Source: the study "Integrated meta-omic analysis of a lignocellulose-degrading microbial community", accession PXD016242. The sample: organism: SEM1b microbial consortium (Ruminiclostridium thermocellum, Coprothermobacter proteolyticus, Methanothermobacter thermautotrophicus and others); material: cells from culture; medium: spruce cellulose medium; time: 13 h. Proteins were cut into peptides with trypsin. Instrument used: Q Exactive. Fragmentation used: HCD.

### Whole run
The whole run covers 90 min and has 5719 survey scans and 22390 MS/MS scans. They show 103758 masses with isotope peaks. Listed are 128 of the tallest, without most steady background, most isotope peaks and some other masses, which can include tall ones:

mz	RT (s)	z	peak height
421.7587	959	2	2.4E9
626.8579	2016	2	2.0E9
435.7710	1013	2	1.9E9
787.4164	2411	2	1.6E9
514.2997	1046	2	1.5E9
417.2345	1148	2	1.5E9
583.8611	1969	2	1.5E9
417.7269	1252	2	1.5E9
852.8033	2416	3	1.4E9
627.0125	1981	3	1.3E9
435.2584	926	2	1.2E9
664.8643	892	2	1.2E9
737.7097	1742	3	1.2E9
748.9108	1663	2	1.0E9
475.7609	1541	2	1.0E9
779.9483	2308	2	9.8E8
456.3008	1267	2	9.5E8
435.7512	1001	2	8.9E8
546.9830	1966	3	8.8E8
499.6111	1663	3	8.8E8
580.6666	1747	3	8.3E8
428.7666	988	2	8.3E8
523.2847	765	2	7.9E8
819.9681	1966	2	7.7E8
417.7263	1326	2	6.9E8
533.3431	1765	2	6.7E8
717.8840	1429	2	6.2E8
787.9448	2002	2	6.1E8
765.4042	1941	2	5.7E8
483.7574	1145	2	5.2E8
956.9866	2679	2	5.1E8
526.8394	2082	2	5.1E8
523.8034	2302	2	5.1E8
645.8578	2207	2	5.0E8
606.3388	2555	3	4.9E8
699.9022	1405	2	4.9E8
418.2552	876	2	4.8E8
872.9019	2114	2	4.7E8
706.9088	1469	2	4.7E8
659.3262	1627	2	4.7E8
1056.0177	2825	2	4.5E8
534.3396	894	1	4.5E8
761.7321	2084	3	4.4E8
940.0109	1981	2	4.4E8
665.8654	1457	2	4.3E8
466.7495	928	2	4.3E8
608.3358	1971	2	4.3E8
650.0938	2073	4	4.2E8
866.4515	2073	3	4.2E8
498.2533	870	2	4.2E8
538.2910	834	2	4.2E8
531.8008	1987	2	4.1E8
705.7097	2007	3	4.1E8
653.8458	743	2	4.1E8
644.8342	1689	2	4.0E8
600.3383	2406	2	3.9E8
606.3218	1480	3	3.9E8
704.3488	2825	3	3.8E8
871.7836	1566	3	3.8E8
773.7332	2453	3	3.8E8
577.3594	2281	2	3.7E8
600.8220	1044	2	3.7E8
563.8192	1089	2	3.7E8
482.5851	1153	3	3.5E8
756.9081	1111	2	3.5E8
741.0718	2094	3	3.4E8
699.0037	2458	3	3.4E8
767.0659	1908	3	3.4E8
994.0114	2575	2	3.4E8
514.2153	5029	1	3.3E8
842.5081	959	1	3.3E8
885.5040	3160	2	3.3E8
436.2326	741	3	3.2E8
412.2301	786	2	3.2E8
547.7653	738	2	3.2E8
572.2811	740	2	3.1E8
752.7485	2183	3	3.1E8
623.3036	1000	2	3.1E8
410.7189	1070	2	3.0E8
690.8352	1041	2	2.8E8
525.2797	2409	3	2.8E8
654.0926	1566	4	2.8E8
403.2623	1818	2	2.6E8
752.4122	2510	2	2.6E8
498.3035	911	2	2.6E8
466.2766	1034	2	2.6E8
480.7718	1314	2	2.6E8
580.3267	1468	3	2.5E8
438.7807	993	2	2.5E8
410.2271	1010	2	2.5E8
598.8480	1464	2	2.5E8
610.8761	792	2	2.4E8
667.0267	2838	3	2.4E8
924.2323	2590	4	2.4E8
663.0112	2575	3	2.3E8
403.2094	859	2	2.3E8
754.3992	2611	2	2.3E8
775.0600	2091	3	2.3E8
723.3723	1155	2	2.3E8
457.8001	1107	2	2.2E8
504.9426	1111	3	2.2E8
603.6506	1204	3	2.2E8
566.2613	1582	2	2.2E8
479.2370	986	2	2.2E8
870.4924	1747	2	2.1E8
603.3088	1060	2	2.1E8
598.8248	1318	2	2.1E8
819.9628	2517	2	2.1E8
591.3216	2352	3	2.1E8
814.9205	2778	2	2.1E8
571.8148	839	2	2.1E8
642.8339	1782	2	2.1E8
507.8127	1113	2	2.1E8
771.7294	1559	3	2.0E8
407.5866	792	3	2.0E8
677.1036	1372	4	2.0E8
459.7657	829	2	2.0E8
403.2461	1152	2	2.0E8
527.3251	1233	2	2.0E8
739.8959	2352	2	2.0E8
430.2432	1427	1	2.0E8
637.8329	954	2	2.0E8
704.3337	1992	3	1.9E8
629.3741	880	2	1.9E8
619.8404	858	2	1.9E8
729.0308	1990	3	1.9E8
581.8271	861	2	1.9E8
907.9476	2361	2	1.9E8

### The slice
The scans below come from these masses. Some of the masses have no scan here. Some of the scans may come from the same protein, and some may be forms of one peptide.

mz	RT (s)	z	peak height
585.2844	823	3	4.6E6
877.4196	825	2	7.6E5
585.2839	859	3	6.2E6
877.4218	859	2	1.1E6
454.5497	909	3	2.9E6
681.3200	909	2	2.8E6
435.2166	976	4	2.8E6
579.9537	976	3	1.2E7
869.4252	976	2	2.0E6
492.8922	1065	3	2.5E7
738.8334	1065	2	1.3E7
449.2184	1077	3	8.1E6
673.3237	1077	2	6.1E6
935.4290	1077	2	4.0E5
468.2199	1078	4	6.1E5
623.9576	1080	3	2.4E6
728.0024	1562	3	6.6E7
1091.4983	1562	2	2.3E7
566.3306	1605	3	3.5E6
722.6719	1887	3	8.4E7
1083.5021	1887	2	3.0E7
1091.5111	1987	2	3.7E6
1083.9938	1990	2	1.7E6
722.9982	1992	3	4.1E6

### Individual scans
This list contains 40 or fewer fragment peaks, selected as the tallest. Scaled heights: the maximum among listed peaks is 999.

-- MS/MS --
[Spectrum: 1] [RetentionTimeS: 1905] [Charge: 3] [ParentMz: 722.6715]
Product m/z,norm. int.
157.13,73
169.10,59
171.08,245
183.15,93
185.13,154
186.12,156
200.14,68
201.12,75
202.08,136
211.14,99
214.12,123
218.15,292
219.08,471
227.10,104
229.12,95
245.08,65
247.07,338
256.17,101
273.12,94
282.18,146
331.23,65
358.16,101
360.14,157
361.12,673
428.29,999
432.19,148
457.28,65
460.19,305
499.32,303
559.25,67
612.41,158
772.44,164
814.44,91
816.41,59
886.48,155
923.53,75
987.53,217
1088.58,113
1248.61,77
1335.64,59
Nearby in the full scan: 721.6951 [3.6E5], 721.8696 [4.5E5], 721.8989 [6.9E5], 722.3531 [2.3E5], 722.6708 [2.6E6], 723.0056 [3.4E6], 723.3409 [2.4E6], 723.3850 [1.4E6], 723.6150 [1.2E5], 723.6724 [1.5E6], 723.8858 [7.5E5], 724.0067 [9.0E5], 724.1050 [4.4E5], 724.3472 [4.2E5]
Fragment matches: 218.15 (y2); 331.23 (y3); 428.29 (y4); 499.32 (y5); 612.41 (y6); 772.44 (y7); 886.48 (y8); 987.53 (y9); 1088.58 (y10); 1248.61 (y11); 1335.64 (y12); 247.07 (b2); 361.12 (b3); 460.19 (b4); 559.25 (b5); 200.14 (y2-H2O); 201.12 (y2-NH3); 219.08 (a2); 432.19 (a4); 157.13 (internal-LA-CO); 169.10 (internal-AP); 183.15 (internal-PL-CO); 185.13 (internal-LA); 186.12 (internal-NV-CO); 202.08 (internal-SN); 211.14 (internal-PL); 214.12 (internal-NV); 273.12 (internal-SNA); 282.18 (internal-LAP)
Suggested sequence: DMNVVSNASC(+57.02)TTNC(+57.02)LAPLAK (confidence 0.99)
Source protein: Glyceraldehyde-3-phosphate dehydrogenase (Cthe_0137, A3DBP9, Acetivibrio thermocellus)

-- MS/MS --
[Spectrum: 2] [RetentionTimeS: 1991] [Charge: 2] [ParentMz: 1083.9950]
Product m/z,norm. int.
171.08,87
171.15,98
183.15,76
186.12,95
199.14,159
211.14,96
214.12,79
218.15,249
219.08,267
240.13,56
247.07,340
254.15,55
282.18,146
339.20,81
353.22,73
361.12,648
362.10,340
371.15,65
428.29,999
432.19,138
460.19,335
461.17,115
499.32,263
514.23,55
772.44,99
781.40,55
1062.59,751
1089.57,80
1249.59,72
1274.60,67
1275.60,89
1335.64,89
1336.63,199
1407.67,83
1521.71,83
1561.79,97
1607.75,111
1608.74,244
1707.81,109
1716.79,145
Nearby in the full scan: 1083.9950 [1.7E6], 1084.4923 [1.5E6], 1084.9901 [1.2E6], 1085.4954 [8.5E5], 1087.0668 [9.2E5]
Relative to scan 1, this peptide measures about 0.98 Da heavier. Recurring here: that scan's b2, b3, b4, y2, y4, y5 and y7. Moved by the same mass: scan 1's y10 to 1089.57, y11 to 1249.59, y12 to 1336.63.
Fragment matches: 218.15 (y2); 428.29 (y4); 499.32 (y5); 772.44 (y7); 1089.57 (y10); 1249.59 (y11); 1336.63 (y12); 1407.67 (y13); 1521.71 (y14); 1608.74 (y15); 1707.81 (y16); 247.07 (b2); 361.12 (b3); 460.19 (b4); 219.08 (a2); 432.19 (a4); 171.15 (internal-VV-CO); 183.15 (internal-PL-CO); 186.12 (internal-NV-CO); 199.14 (internal-VV); 211.14 (internal-PL); 214.12 (internal-NV); 282.18 (internal-LAP); 353.22 (internal-APLA)
Suggested sequence: DMNVVSNASC(+57.02)TTN(+0.98)C(+57.02)LAPLAK (confidence 0.95)
Source protein: Glyceraldehyde-3-phosphate dehydrogenase (Cthe_0137, A3DBP9, Acetivibrio thermocellus)

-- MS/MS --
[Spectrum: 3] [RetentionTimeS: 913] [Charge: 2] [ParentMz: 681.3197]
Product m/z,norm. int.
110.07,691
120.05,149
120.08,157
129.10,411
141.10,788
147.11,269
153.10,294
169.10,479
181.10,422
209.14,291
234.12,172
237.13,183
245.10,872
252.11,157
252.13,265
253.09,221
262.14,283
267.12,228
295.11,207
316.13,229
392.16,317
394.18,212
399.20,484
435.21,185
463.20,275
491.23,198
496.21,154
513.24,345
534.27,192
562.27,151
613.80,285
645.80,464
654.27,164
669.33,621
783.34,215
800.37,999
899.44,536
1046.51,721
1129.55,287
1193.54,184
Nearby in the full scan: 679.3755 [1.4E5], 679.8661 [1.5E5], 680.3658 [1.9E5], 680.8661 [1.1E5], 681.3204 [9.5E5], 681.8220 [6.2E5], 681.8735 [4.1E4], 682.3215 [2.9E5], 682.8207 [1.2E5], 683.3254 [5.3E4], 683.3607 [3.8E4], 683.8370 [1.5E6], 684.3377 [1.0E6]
Fragment matches: 147.11 (y1); 262.14 (y2); 399.20 (y3); 513.24 (y4); 669.33 (y6); 800.37 (y7); 899.44 (y8); 1046.51 (y9); 1193.54 (y10); 645.80 (y11^2+); 169.10 (b2); 316.13 (b3); 463.20 (b4); 562.27 (b5); 129.10 (y1-H2O); 496.21 (y4-NH3); 783.34 (y7-NH3); 1129.55 (y10-CH4SO); 613.80 (y11-CH4SO^2+); 252.13 (b3-CH4SO); 141.10 (a2); 435.21 (a4); 534.27 (a5); 245.10 (internal-PM(+15.99)); 252.11 (internal-NH); 253.09 (internal-HD); 267.12 (internal-M(+15.99)F-CO); 295.11 (internal-M(+15.99)F); 392.16 (internal-PM(+15.99)F); 394.18 (internal-M(+15.99)FV); 491.23 (internal-PM(+15.99)FV); 110.07 (H immonium); 120.08 (F immonium)
Suggested sequence: APM(+15.99)FVMGVNHDK (confidence 0.99)
Source protein: Glyceraldehyde-3-phosphate dehydrogenase (Cthe_0137, A3DBP9, Acetivibrio thermocellus)

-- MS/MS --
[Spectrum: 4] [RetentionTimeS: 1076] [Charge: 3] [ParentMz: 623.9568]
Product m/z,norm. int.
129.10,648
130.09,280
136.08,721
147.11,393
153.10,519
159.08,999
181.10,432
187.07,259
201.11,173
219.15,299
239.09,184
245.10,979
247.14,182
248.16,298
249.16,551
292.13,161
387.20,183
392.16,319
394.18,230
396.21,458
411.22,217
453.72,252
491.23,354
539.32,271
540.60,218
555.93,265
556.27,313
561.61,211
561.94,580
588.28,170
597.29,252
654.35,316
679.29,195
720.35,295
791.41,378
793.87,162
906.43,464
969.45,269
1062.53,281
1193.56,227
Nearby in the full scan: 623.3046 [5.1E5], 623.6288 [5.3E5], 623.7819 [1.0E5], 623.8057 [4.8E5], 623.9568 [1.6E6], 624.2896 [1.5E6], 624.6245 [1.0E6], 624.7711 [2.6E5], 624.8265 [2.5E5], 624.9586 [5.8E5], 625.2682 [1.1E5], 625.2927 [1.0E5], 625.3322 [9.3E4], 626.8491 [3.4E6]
Fragment matches: 147.11 (y1); 248.16 (y2); 411.22 (y3); 539.32 (y4); 654.35 (y5); 791.41 (y6); 396.21 (y6^2+); 906.43 (y7); 453.72 (y7^2+); 1062.53 (y9); 1193.56 (y10); 597.29 (y10^2+); 720.35 (y12^2+); 793.87 (y13^2+); 561.94 (y14^3+); 187.07 (b2); 129.10 (y1-H2O); 130.09 (y1-NH3); 387.20 (y6-H2O^2+); 588.28 (y10-H2O^2+); 159.08 (a2); 219.15 (internal-FV-CO); 245.10 (internal-PM(+15.99)); 247.14 (internal-FV); 392.16 (internal-PM(+15.99)F); 394.18 (internal-M(+15.99)FV); 491.23 (internal-PM(+15.99)FV); 679.29 (internal-PM(+15.99)FVMG); 136.08 (Y immonium)
Suggested sequence: DAPM(+15.99)FVMGVN(+0.98)HDKYTK (confidence 0.99)
Source protein: Glyceraldehyde-3-phosphate dehydrogenase (Cthe_0137, A3DBP9, Acetivibrio thermocellus)

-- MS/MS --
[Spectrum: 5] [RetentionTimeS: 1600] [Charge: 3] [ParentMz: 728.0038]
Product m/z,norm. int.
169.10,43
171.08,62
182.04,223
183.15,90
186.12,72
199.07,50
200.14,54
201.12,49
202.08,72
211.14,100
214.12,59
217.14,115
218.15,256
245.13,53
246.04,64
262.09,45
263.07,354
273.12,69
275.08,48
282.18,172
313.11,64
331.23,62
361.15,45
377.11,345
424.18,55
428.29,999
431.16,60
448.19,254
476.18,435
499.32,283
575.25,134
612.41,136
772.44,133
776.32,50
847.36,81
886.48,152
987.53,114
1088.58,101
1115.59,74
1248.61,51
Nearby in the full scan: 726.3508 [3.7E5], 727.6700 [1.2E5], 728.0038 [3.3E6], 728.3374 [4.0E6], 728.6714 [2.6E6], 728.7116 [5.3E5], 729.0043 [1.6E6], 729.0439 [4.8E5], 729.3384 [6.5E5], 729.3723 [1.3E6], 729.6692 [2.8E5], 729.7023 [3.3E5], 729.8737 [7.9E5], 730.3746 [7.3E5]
Against scan 1, this peptide measures about 16.00 Da heavier. The peaks in common include that scan's y4, y5, y6, y7, y8, y9, y10 and y11. Moved by the same mass: scan 1's b2 to 263.07, b3 to 377.11, b4 to 476.18, b5 to 575.25.
Fragment matches: 218.15 (y2); 331.23 (y3); 428.29 (y4); 499.32 (y5); 612.41 (y6); 772.44 (y7); 886.48 (y8); 987.53 (y9); 1088.58 (y10); 1248.61 (y11); 263.07 (b2); 377.11 (b3); 476.18 (b4); 575.25 (b5); 776.32 (b7); 847.36 (b8); 200.14 (y2-H2O); 201.12 (y2-NH3); 199.07 (b2-CH4SO); 313.11 (b3-CH4SO); 448.19 (a4); 169.10 (internal-AP); 183.15 (internal-PL-CO); 186.12 (internal-NV-CO); 202.08 (internal-SN); 211.14 (internal-PL); 214.12 (internal-NV); 262.09 (internal-M(+15.99)N); 273.12 (internal-SNA); 275.08 (internal-NC(+57.02)); 282.18 (internal-LAP); 361.15 (internal-M(+15.99)NV)
Suggested sequence: DM(+15.99)NVVSNASC(+57.02)TTNC(+57.02)LAPLAK (confidence 0.99)
Source protein: Glyceraldehyde-3-phosphate dehydrogenase (Cthe_0137, A3DBP9, Acetivibrio thermocellus)

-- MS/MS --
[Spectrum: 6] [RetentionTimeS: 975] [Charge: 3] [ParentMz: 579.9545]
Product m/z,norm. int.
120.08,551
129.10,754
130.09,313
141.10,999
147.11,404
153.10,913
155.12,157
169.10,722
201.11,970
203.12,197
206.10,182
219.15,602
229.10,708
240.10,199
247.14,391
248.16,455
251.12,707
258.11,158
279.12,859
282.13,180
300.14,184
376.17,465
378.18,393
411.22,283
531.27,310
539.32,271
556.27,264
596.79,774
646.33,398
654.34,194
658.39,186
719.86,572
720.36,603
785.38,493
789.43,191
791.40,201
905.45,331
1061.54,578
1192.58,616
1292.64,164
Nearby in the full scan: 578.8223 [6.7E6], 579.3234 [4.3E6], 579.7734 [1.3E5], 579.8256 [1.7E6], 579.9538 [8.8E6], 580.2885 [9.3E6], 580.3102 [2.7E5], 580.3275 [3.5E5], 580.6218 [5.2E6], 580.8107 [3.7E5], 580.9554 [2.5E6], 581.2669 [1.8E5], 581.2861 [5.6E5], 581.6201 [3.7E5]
Against scan 4, the neutral mass is about 132.01 Da lighter. Shared peaks include that scan's y1, y2, y3, y4, y5 and y6. Moved by the same mass, divided by the ion's charge: scan 4's y10 to 1061.54 (y9 here), y10^2+ to 531.27 (y9^2+ here).
Fragment matches: 147.11 (y1); 248.16 (y2); 411.22 (y3); 539.32 (y4); 654.34 (y5); 791.40 (y6); 905.45 (y7); 1061.54 (y9); 531.27 (y9^2+); 1192.58 (y10); 596.79 (y10^2+); 646.33 (y11^2+); 719.86 (y12^2+); 785.38 (y13^2+); 556.27 (y14^3+); 169.10 (b2); 300.14 (b3); 129.10 (y1-H2O); 130.09 (y1-NH3); 282.13 (b3-H2O); 141.10 (a2); 201.11 (internal-PM-CO); 219.15 (internal-FV-CO); 229.10 (internal-PM); 247.14 (internal-FV); 251.12 (internal-MF-CO); 279.12 (internal-MF); 376.17 (internal-PMF); 378.18 (internal-MFV); 120.08 (F immonium); 720.36 (y12^2+ isotope)
Suggested sequence: APMFVMGVNHDKYTK (confidence 0.99)
Source protein: Glyceraldehyde-3-phosphate dehydrogenase (Cthe_0137, A3DBP9, Acetivibrio thermocellus)

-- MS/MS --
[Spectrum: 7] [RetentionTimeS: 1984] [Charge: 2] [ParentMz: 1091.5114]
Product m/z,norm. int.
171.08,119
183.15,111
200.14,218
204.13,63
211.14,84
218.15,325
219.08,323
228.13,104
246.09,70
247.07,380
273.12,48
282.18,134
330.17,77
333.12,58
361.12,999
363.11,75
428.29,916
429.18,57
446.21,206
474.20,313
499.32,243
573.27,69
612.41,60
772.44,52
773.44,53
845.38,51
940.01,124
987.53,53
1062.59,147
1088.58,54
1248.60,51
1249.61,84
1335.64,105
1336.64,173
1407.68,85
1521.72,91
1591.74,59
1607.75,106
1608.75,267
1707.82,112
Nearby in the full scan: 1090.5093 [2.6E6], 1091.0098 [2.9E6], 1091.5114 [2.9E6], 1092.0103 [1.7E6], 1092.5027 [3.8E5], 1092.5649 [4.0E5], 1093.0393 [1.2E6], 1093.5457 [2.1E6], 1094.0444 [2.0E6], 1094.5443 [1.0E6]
The same neutral mass as scan 5, at another charge, but 6 min later. Shared peaks include scan 5's y2, y4, y5, y6, y7, y9, y10 and y11.
Fragment matches: 218.15 (y2); 428.29 (y4); 499.32 (y5); 612.41 (y6); 772.44 (y7); 987.53 (y9); 1088.58 (y10); 1248.60 (y11); 1335.64 (y12); 1607.75 (y15); 200.14 (y2-H2O); 273.12 (internal-SNA); 282.18 (internal-LAP)
Suggested sequence: DM(+15.99)NVVSNASC(+57.02)TTNC(+57.02)LAPLAK (confidence 0.90)
Source protein: Glyceraldehyde-3-phosphate dehydrogenase (Cthe_0137, A3DBP9, Acetivibrio thermocellus)

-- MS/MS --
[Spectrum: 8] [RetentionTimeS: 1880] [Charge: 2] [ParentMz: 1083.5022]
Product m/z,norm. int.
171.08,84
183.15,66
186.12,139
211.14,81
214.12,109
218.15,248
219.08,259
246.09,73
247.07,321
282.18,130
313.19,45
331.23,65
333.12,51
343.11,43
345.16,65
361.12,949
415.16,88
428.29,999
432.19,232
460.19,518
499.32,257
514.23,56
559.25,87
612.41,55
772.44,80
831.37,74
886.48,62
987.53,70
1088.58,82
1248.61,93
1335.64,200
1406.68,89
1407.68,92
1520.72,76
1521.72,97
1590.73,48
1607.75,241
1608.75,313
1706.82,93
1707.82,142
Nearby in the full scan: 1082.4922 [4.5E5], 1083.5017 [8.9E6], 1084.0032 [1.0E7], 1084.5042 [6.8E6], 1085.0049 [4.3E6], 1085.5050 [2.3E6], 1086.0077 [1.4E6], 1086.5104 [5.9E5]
Same neutral mass as scan 1, at another charge and at about the same time. The peaks in common include scan 1's y5, y6, y7, y8, y9, y10, y11 and y12.
Fragment matches: 218.15 (y2); 331.23 (y3); 428.29 (y4); 499.32 (y5); 612.41 (y6); 772.44 (y7); 886.48 (y8); 987.53 (y9); 1088.58 (y10); 1248.61 (y11); 1335.64 (y12); 1406.68 (y13); 1520.72 (y14); 1607.75 (y15); 1706.82 (y16); 247.07 (b2); 361.12 (b3); 460.19 (b4); 559.25 (b5); 831.37 (b8); 1590.73 (y15-NH3); 343.11 (b3-H2O); 219.08 (a2); 333.12 (a3); 432.19 (a4); 183.15 (internal-PL-CO); 186.12 (internal-NV-CO); 211.14 (internal-PL); 214.12 (internal-NV); 246.09 (internal-MN); 282.18 (internal-LAP); 313.19 (internal-NVV); 345.16 (internal-MNV); 1407.68 (y13 isotope); 1521.72 (y14 isotope); 1608.75 (y15 isotope); 1707.82 (y16 isotope)
Suggested sequence: DMNVVSNASC(+57.02)TTNC(+57.02)LAPLAK (confidence 0.99)
Source protein: Glyceraldehyde-3-phosphate dehydrogenase (Cthe_0137, A3DBP9, Acetivibrio thermocellus)

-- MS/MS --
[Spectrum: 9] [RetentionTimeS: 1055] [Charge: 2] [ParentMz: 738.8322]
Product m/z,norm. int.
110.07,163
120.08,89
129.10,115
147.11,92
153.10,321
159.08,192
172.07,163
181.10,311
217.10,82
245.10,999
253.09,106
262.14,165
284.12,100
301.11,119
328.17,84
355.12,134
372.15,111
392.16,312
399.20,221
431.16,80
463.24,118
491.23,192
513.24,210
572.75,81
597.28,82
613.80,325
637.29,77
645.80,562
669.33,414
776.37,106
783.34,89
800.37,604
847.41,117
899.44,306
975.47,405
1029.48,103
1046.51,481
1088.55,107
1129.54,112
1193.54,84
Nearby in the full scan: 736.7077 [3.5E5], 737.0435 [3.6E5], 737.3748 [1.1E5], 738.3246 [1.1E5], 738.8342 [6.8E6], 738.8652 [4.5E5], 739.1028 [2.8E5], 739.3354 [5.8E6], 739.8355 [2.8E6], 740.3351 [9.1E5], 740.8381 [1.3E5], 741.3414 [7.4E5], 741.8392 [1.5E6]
Relative to scan 3, the neutral mass is about 115.02 Da heavier. The peaks in common include that scan's y3, y4, y6, y7, y8, y9, y10 and y11^2+. Shifted by that mass: that scan's b2 to 284.12 (b3 here), b3 to 431.16 (b4 here).
Fragment matches: 147.11 (y1); 262.14 (y2); 399.20 (y3); 513.24 (y4); 669.33 (y6); 800.37 (y7); 899.44 (y8); 1046.51 (y9); 1193.54 (y10); 597.28 (y10^2+); 645.80 (y11^2+); 284.12 (b3); 431.16 (b4); 129.10 (y1-H2O); 783.34 (y7-NH3); 1029.48 (y9-NH3); 1129.54 (y10-CH4SO); 613.80 (y11-CH4SO^2+); 637.29 (y11-NH3^2+); 159.08 (a2); 217.10 (internal-PM(+15.99)-CO); 245.10 (internal-PM(+15.99)); 253.09 (internal-HD); 392.16 (internal-PM(+15.99)F); 491.23 (internal-PM(+15.99)FV); 110.07 (H immonium); 120.08 (F immonium)
Suggested sequence: DAPM(+15.99)FVMGVNHDK (confidence 0.99)
Source protein: Glyceraldehyde-3-phosphate dehydrogenase (Cthe_0137, A3DBP9, Acetivibrio thermocellus)

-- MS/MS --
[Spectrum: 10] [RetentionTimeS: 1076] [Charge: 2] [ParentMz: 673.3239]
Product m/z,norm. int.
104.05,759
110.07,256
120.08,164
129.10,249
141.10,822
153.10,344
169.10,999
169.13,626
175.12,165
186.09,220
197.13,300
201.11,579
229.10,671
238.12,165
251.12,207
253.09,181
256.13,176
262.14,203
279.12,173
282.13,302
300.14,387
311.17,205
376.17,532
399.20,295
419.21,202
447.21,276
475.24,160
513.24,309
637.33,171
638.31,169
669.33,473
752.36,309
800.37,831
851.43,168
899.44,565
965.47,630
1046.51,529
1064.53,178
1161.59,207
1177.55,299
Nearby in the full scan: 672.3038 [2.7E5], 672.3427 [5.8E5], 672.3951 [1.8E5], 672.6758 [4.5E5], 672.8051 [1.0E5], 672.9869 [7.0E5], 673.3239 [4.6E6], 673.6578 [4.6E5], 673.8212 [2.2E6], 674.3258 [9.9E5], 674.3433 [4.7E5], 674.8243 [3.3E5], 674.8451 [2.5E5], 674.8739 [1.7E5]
Compared with scan 3, the neutral mass is about 15.99 Da lighter. Recurring here: scan 3's b2, y2, y3, y4, y6, y7, y8 and y9. Shifted by that mass: that scan's b3 to 300.14, b4 to 447.21, y10 to 1177.55.
Fragment matches: 262.14 (y2); 399.20 (y3); 513.24 (y4); 669.33 (y6); 800.37 (y7); 899.44 (y8); 1046.51 (y9); 1177.55 (y10); 169.10 (b2); 300.14 (b3); 447.21 (b4); 129.10 (y1-H2O); 282.13 (b3-H2O); 141.10 (a2); 419.21 (a4); 201.11 (internal-PM-CO); 229.10 (internal-PM); 251.12 (internal-MF-CO); 253.09 (internal-HD); 279.12 (internal-MF); 376.17 (internal-PMF); 475.24 (internal-PMFV); 104.05 (M immonium); 110.07 (H immonium); 120.08 (F immonium)
Suggested sequence: APMFVMGVNHDK (confidence 0.99)
Source protein: Glyceraldehyde-3-phosphate dehydrogenase (Cthe_0137, A3DBP9, Acetivibrio thermocellus)

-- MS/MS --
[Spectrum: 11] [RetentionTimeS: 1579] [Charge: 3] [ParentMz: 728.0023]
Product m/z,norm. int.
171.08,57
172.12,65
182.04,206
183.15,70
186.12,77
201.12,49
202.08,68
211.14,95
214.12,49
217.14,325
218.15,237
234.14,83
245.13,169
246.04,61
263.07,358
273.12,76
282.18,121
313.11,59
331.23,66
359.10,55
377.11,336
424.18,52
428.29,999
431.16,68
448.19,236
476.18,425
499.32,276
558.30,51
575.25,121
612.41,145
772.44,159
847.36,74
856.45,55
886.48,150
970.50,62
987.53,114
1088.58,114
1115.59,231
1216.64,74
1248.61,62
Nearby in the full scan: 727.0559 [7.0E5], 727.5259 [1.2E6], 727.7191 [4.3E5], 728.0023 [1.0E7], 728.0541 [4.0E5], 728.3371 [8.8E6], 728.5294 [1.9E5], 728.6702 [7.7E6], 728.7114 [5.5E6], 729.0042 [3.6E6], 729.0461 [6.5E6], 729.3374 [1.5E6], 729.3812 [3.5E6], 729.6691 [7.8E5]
Same precursor as scan 5 and at about the same time. Shared peaks include that scan's y4, y5, y6, y7, y8, y9, y10 and y11.
Fragment matches: 218.15 (y2); 331.23 (y3); 428.29 (y4); 499.32 (y5); 612.41 (y6); 772.44 (y7); 886.48 (y8); 987.53 (y9); 1088.58 (y10); 1248.61 (y11); 263.07 (b2); 377.11 (b3); 476.18 (b4); 575.25 (b5); 847.36 (b8); 201.12 (y2-NH3); 970.50 (y9-NH3); 313.11 (b3-CH4SO); 359.10 (b3-H2O); 448.19 (a4); 183.15 (internal-PL-CO); 186.12 (internal-NV-CO); 202.08 (internal-SN); 211.14 (internal-PL); 214.12 (internal-NV); 273.12 (internal-SNA); 282.18 (internal-LAP)
Suggested sequence: DM(+15.99)NVVSNASC(+57.02)TTNC(+57.02)LAPLAK (confidence 0.99)
Source protein: Glyceraldehyde-3-phosphate dehydrogenase (Cthe_0137, A3DBP9, Acetivibrio thermocellus)

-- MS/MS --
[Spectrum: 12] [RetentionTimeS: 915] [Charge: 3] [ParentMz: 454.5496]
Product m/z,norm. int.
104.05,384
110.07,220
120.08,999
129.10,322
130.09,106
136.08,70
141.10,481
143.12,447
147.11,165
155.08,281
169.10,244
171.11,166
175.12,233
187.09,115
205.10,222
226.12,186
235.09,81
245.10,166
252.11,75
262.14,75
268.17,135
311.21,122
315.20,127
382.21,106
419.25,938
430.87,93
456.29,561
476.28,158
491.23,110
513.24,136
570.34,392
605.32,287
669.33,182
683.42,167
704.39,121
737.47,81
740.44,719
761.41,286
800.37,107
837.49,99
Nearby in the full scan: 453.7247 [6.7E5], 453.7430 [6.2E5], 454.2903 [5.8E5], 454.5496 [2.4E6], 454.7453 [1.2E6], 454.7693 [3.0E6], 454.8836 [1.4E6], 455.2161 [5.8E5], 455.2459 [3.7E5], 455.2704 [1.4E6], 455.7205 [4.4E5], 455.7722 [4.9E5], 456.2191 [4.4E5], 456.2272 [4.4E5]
The same neutral mass as scan 3, at another charge and at about the same time. The peaks in common include that scan's b2, y1, y2, y4, y6 and y7.
Fragment matches: 147.11 (y1); 262.14 (y2); 513.24 (y4); 669.33 (y6); 800.37 (y7); 430.87 (y11^3+); 169.10 (b2); 129.10 (y1-H2O); 130.09 (y1-NH3); 141.10 (a2); 491.23 (internal-PM(+15.99)FV); 104.05 (M immonium); 110.07 (H immonium); 120.08 (F immonium)
Suggested sequence: APM(+15.99)FVMGVNHDK (confidence 0.80) or APMFVM(+15.99)GVNHDK (confidence 0.10)
Localization is not certain.
Source protein: Glyceraldehyde-3-phosphate dehydrogenase (Cthe_0137, A3DBP9, Acetivibrio thermocellus)

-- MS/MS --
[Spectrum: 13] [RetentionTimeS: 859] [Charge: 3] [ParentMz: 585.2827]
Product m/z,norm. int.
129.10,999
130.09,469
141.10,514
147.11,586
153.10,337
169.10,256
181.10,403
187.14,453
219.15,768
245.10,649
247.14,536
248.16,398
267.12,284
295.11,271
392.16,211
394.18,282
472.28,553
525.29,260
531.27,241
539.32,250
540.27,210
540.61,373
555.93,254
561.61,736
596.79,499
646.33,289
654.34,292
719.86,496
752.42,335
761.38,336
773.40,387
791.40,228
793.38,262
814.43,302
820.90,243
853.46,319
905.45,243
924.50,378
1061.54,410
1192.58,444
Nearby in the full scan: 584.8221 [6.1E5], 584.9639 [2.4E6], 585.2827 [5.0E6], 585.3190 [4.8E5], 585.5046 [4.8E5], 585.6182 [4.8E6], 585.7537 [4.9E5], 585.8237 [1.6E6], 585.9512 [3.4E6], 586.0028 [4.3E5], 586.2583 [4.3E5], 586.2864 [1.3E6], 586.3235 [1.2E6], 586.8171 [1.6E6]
Relative to scan 6, the neutral mass is about 15.98 Da heavier. The peaks in common include scan 6's y6, y7, y9, y9^2+, y10, y10^2+, y11^2+ and y12^2+. Moved by the same mass, divided by the ion's charge: scan 6's y13^2+ to 793.38, y14^3+ to 561.61.
Fragment matches: 147.11 (y1); 248.16 (y2); 539.32 (y4); 654.34 (y5); 791.40 (y6); 905.45 (y7); 1061.54 (y9); 531.27 (y9^2+); 1192.58 (y10); 596.79 (y10^2+); 646.33 (y11^2+); 719.86 (y12^2+); 793.38 (y13^2+); 561.61 (y14^3+); 169.10 (b2); 129.10 (y1-H2O); 130.09 (y1-NH3); 761.38 (y13-CH4SO^2+); 141.10 (a2); 392.16 (internal-PM(+15.99)F); 394.18 (internal-M(+15.99)FV)
Suggested sequence: APM(+15.99)FVMGVNHDKYTK (confidence 0.99)
Source protein: Glyceraldehyde-3-phosphate dehydrogenase (Cthe_0137, A3DBP9, Acetivibrio thermocellus)

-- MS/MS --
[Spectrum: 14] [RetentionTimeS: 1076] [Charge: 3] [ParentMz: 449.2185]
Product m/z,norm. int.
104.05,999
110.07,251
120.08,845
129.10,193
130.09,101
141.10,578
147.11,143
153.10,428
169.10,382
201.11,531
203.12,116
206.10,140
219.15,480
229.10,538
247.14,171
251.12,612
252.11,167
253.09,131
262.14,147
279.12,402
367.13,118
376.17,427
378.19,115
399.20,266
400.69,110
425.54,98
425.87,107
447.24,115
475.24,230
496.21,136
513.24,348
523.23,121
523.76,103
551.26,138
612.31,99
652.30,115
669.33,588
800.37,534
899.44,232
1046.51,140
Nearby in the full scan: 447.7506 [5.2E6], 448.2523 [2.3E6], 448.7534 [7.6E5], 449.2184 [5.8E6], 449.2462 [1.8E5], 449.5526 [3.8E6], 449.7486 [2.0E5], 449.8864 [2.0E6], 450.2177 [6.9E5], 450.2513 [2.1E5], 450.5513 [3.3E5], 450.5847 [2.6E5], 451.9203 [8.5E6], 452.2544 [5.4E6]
The same neutral mass as scan 10, in a different charge state and at about the same time. Recurring here: that scan's b2, y2, y3, y4, y6, y7, y8 and y9.
Fragment matches: 147.11 (y1); 262.14 (y2); 399.20 (y3); 513.24 (y4); 612.31 (y5); 669.33 (y6); 800.37 (y7); 400.69 (y7^2+); 899.44 (y8); 1046.51 (y9); 523.76 (y9^2+); 425.54 (y11^3+); 169.10 (b2); 129.10 (y1-H2O); 130.09 (y1-NH3); 496.21 (y4-NH3); 652.30 (y6-NH3); 141.10 (a2); 201.11 (internal-PM-CO); 219.15 (internal-FV-CO); 229.10 (internal-PM); 247.14 (internal-FV); 251.12 (internal-MF-CO); 252.11 (internal-NH); 253.09 (internal-HD); 279.12 (internal-MF); 367.13 (internal-NHD); 376.17 (internal-PMF); 378.19 (internal-MFV); 475.24 (internal-PMFV); 104.05 (M immonium); 110.07 (H immonium); 120.08 (F immonium); 425.87 (y11^3+ isotope)
Suggested sequence: APMFVMGVNHDK (confidence 0.99)
Source protein: Glyceraldehyde-3-phosphate dehydrogenase (Cthe_0137, A3DBP9, Acetivibrio thermocellus)

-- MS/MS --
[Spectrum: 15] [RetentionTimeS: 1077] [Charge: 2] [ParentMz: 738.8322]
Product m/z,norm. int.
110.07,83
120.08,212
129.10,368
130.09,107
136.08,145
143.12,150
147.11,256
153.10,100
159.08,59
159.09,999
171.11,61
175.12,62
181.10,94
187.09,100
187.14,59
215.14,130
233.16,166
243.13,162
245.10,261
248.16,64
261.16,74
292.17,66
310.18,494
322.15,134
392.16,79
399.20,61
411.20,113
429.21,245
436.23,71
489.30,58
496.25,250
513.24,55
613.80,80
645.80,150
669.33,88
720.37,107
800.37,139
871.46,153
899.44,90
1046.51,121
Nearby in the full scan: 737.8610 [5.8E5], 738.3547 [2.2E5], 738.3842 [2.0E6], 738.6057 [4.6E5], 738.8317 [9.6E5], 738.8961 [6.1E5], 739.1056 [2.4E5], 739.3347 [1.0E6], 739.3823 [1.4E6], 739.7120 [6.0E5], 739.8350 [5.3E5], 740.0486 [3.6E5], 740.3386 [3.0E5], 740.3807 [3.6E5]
Same precursor as scan 9 and at about the same time. Shared peaks include scan 9's y1, y3, y4, y6, y7, y8, y9 and y11^2+.
Fragment matches: 147.11 (y1); 399.20 (y3); 513.24 (y4); 669.33 (y6); 800.37 (y7); 899.44 (y8); 1046.51 (y9); 645.80 (y11^2+); 129.10 (y1-H2O); 130.09 (y1-NH3); 613.80 (y11-CH4SO^2+); 159.08 (a2); 392.16 (internal-PM(+15.99)F); 110.07 (H immonium); 120.08 (F immonium)
Suggested sequence: DAPM(+15.99)FVMGVNHDK (confidence 0.99)
Source protein: Glyceraldehyde-3-phosphate dehydrogenase (Cthe_0137, A3DBP9, Acetivibrio thermocellus)

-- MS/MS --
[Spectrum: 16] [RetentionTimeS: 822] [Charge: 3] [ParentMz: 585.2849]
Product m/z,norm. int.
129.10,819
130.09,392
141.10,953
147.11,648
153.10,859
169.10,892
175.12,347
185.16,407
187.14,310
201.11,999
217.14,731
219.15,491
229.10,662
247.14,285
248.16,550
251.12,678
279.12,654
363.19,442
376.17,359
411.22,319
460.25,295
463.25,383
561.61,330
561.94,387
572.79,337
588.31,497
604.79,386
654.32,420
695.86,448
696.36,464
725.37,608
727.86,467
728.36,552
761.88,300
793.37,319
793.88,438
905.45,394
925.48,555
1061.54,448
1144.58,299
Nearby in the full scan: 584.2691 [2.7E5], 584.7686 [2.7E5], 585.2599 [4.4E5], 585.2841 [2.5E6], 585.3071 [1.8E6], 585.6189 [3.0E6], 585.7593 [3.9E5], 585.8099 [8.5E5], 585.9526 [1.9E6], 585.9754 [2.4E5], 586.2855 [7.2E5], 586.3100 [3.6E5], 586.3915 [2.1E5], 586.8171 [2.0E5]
The same precursor as scan 13. A modification may sit on another residue here, which would move the fragments between the two sites. The peaks in common include that scan's b2, y1, y2, y7, y9, y13^2+ and y14^3+.
Fragment matches: 147.11 (y1); 248.16 (y2); 411.22 (y3); 905.45 (y7); 1061.54 (y9); 604.79 (y10^2+); 654.32 (y11^2+); 727.86 (y12^2+); 793.37 (y13^2+); 561.61 (y14^3+); 169.10 (b2); 129.10 (y1-H2O); 130.09 (y1-NH3); 1144.58 (y10-CH4SO); 572.79 (y10-CH4SO^2+); 695.86 (y12-CH4SO^2+); 141.10 (a2); 376.17 (internal-PMF); 561.94 (y14^3+ isotope); 696.36 (y12-CH4SO^2+ isotope); 728.36 (y12^2+ isotope); 793.88 (y13^2+ isotope)
Suggested sequence: APMFVM(+15.99)GVNHDKYTK (confidence 0.99)
Source protein: Glyceraldehyde-3-phosphate dehydrogenase (Cthe_0137, A3DBP9, Acetivibrio thermocellus)

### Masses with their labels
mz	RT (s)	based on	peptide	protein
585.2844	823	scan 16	APMFVM(+15.99)GVNHDKYTK	Glyceraldehyde-3-phosphate dehydrogenase (A3DBP9)
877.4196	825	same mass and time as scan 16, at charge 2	APMFVM(+15.99)GVNHDKYTK	Glyceraldehyde-3-phosphate dehydrogenase (A3DBP9)
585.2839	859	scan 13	APM(+15.99)FVMGVNHDKYTK	Glyceraldehyde-3-phosphate dehydrogenase (A3DBP9)
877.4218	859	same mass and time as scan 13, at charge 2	APM(+15.99)FVMGVNHDKYTK	Glyceraldehyde-3-phosphate dehydrogenase (A3DBP9)
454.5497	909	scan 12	APM(+15.99)FVMGVNHDK (site uncertain)	Glyceraldehyde-3-phosphate dehydrogenase (A3DBP9)
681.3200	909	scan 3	APM(+15.99)FVMGVNHDK	Glyceraldehyde-3-phosphate dehydrogenase (A3DBP9)
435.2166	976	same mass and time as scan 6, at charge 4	APMFVMGVNHDKYTK	Glyceraldehyde-3-phosphate dehydrogenase (A3DBP9)
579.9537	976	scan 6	APMFVMGVNHDKYTK	Glyceraldehyde-3-phosphate dehydrogenase (A3DBP9)
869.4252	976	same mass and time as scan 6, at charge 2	APMFVMGVNHDKYTK	Glyceraldehyde-3-phosphate dehydrogenase (A3DBP9)
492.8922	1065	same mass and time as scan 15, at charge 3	DAPM(+15.99)FVMGVNHDK	Glyceraldehyde-3-phosphate dehydrogenase (A3DBP9)
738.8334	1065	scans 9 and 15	DAPM(+15.99)FVMGVNHDK	Glyceraldehyde-3-phosphate dehydrogenase (A3DBP9)
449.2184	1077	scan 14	APMFVMGVNHDK	Glyceraldehyde-3-phosphate dehydrogenase (A3DBP9)
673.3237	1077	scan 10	APMFVMGVNHDK	Glyceraldehyde-3-phosphate dehydrogenase (A3DBP9)
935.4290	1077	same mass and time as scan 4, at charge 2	DAPM(+15.99)FVMGVN(+0.98)HDKYTK	Glyceraldehyde-3-phosphate dehydrogenase (A3DBP9)
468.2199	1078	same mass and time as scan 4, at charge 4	DAPM(+15.99)FVMGVN(+0.98)HDKYTK	Glyceraldehyde-3-phosphate dehydrogenase (A3DBP9)
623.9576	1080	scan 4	DAPM(+15.99)FVMGVN(+0.98)HDKYTK	Glyceraldehyde-3-phosphate dehydrogenase (A3DBP9)
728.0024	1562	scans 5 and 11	DM(+15.99)NVVSNASC(+57.02)TTNC(+57.02)LAPLAK	Glyceraldehyde-3-phosphate dehydrogenase (A3DBP9)
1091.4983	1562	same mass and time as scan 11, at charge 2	DM(+15.99)NVVSNASC(+57.02)TTNC(+57.02)LAPLAK	Glyceraldehyde-3-phosphate dehydrogenase (A3DBP9)
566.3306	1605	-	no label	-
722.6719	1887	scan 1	DMNVVSNASC(+57.02)TTNC(+57.02)LAPLAK	Glyceraldehyde-3-phosphate dehydrogenase (A3DBP9)
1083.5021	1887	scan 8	DMNVVSNASC(+57.02)TTNC(+57.02)LAPLAK	Glyceraldehyde-3-phosphate dehydrogenase (A3DBP9)
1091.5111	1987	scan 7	DM(+15.99)NVVSNASC(+57.02)TTNC(+57.02)LAPLAK	Glyceraldehyde-3-phosphate dehydrogenase (A3DBP9)
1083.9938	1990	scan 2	DMNVVSNASC(+57.02)TTN(+0.98)C(+57.02)LAPLAK	Glyceraldehyde-3-phosphate dehydrogenase (A3DBP9)
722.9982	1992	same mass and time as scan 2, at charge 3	DMNVVSNASC(+57.02)TTN(+0.98)C(+57.02)LAPLAK	Glyceraldehyde-3-phosphate dehydrogenase (A3DBP9)

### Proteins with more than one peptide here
- Scans 1, 2, 3, 4, 5, 6, 7, 8, 9, 10, 11, 12, 13, 14, 15 and 16: 5 peptides of Glyceraldehyde-3-phosphate dehydrogenase (Cthe_0137, A3DBP9, Acetivibrio thermocellus). These scans cover residues 126-161 of its 336 residues.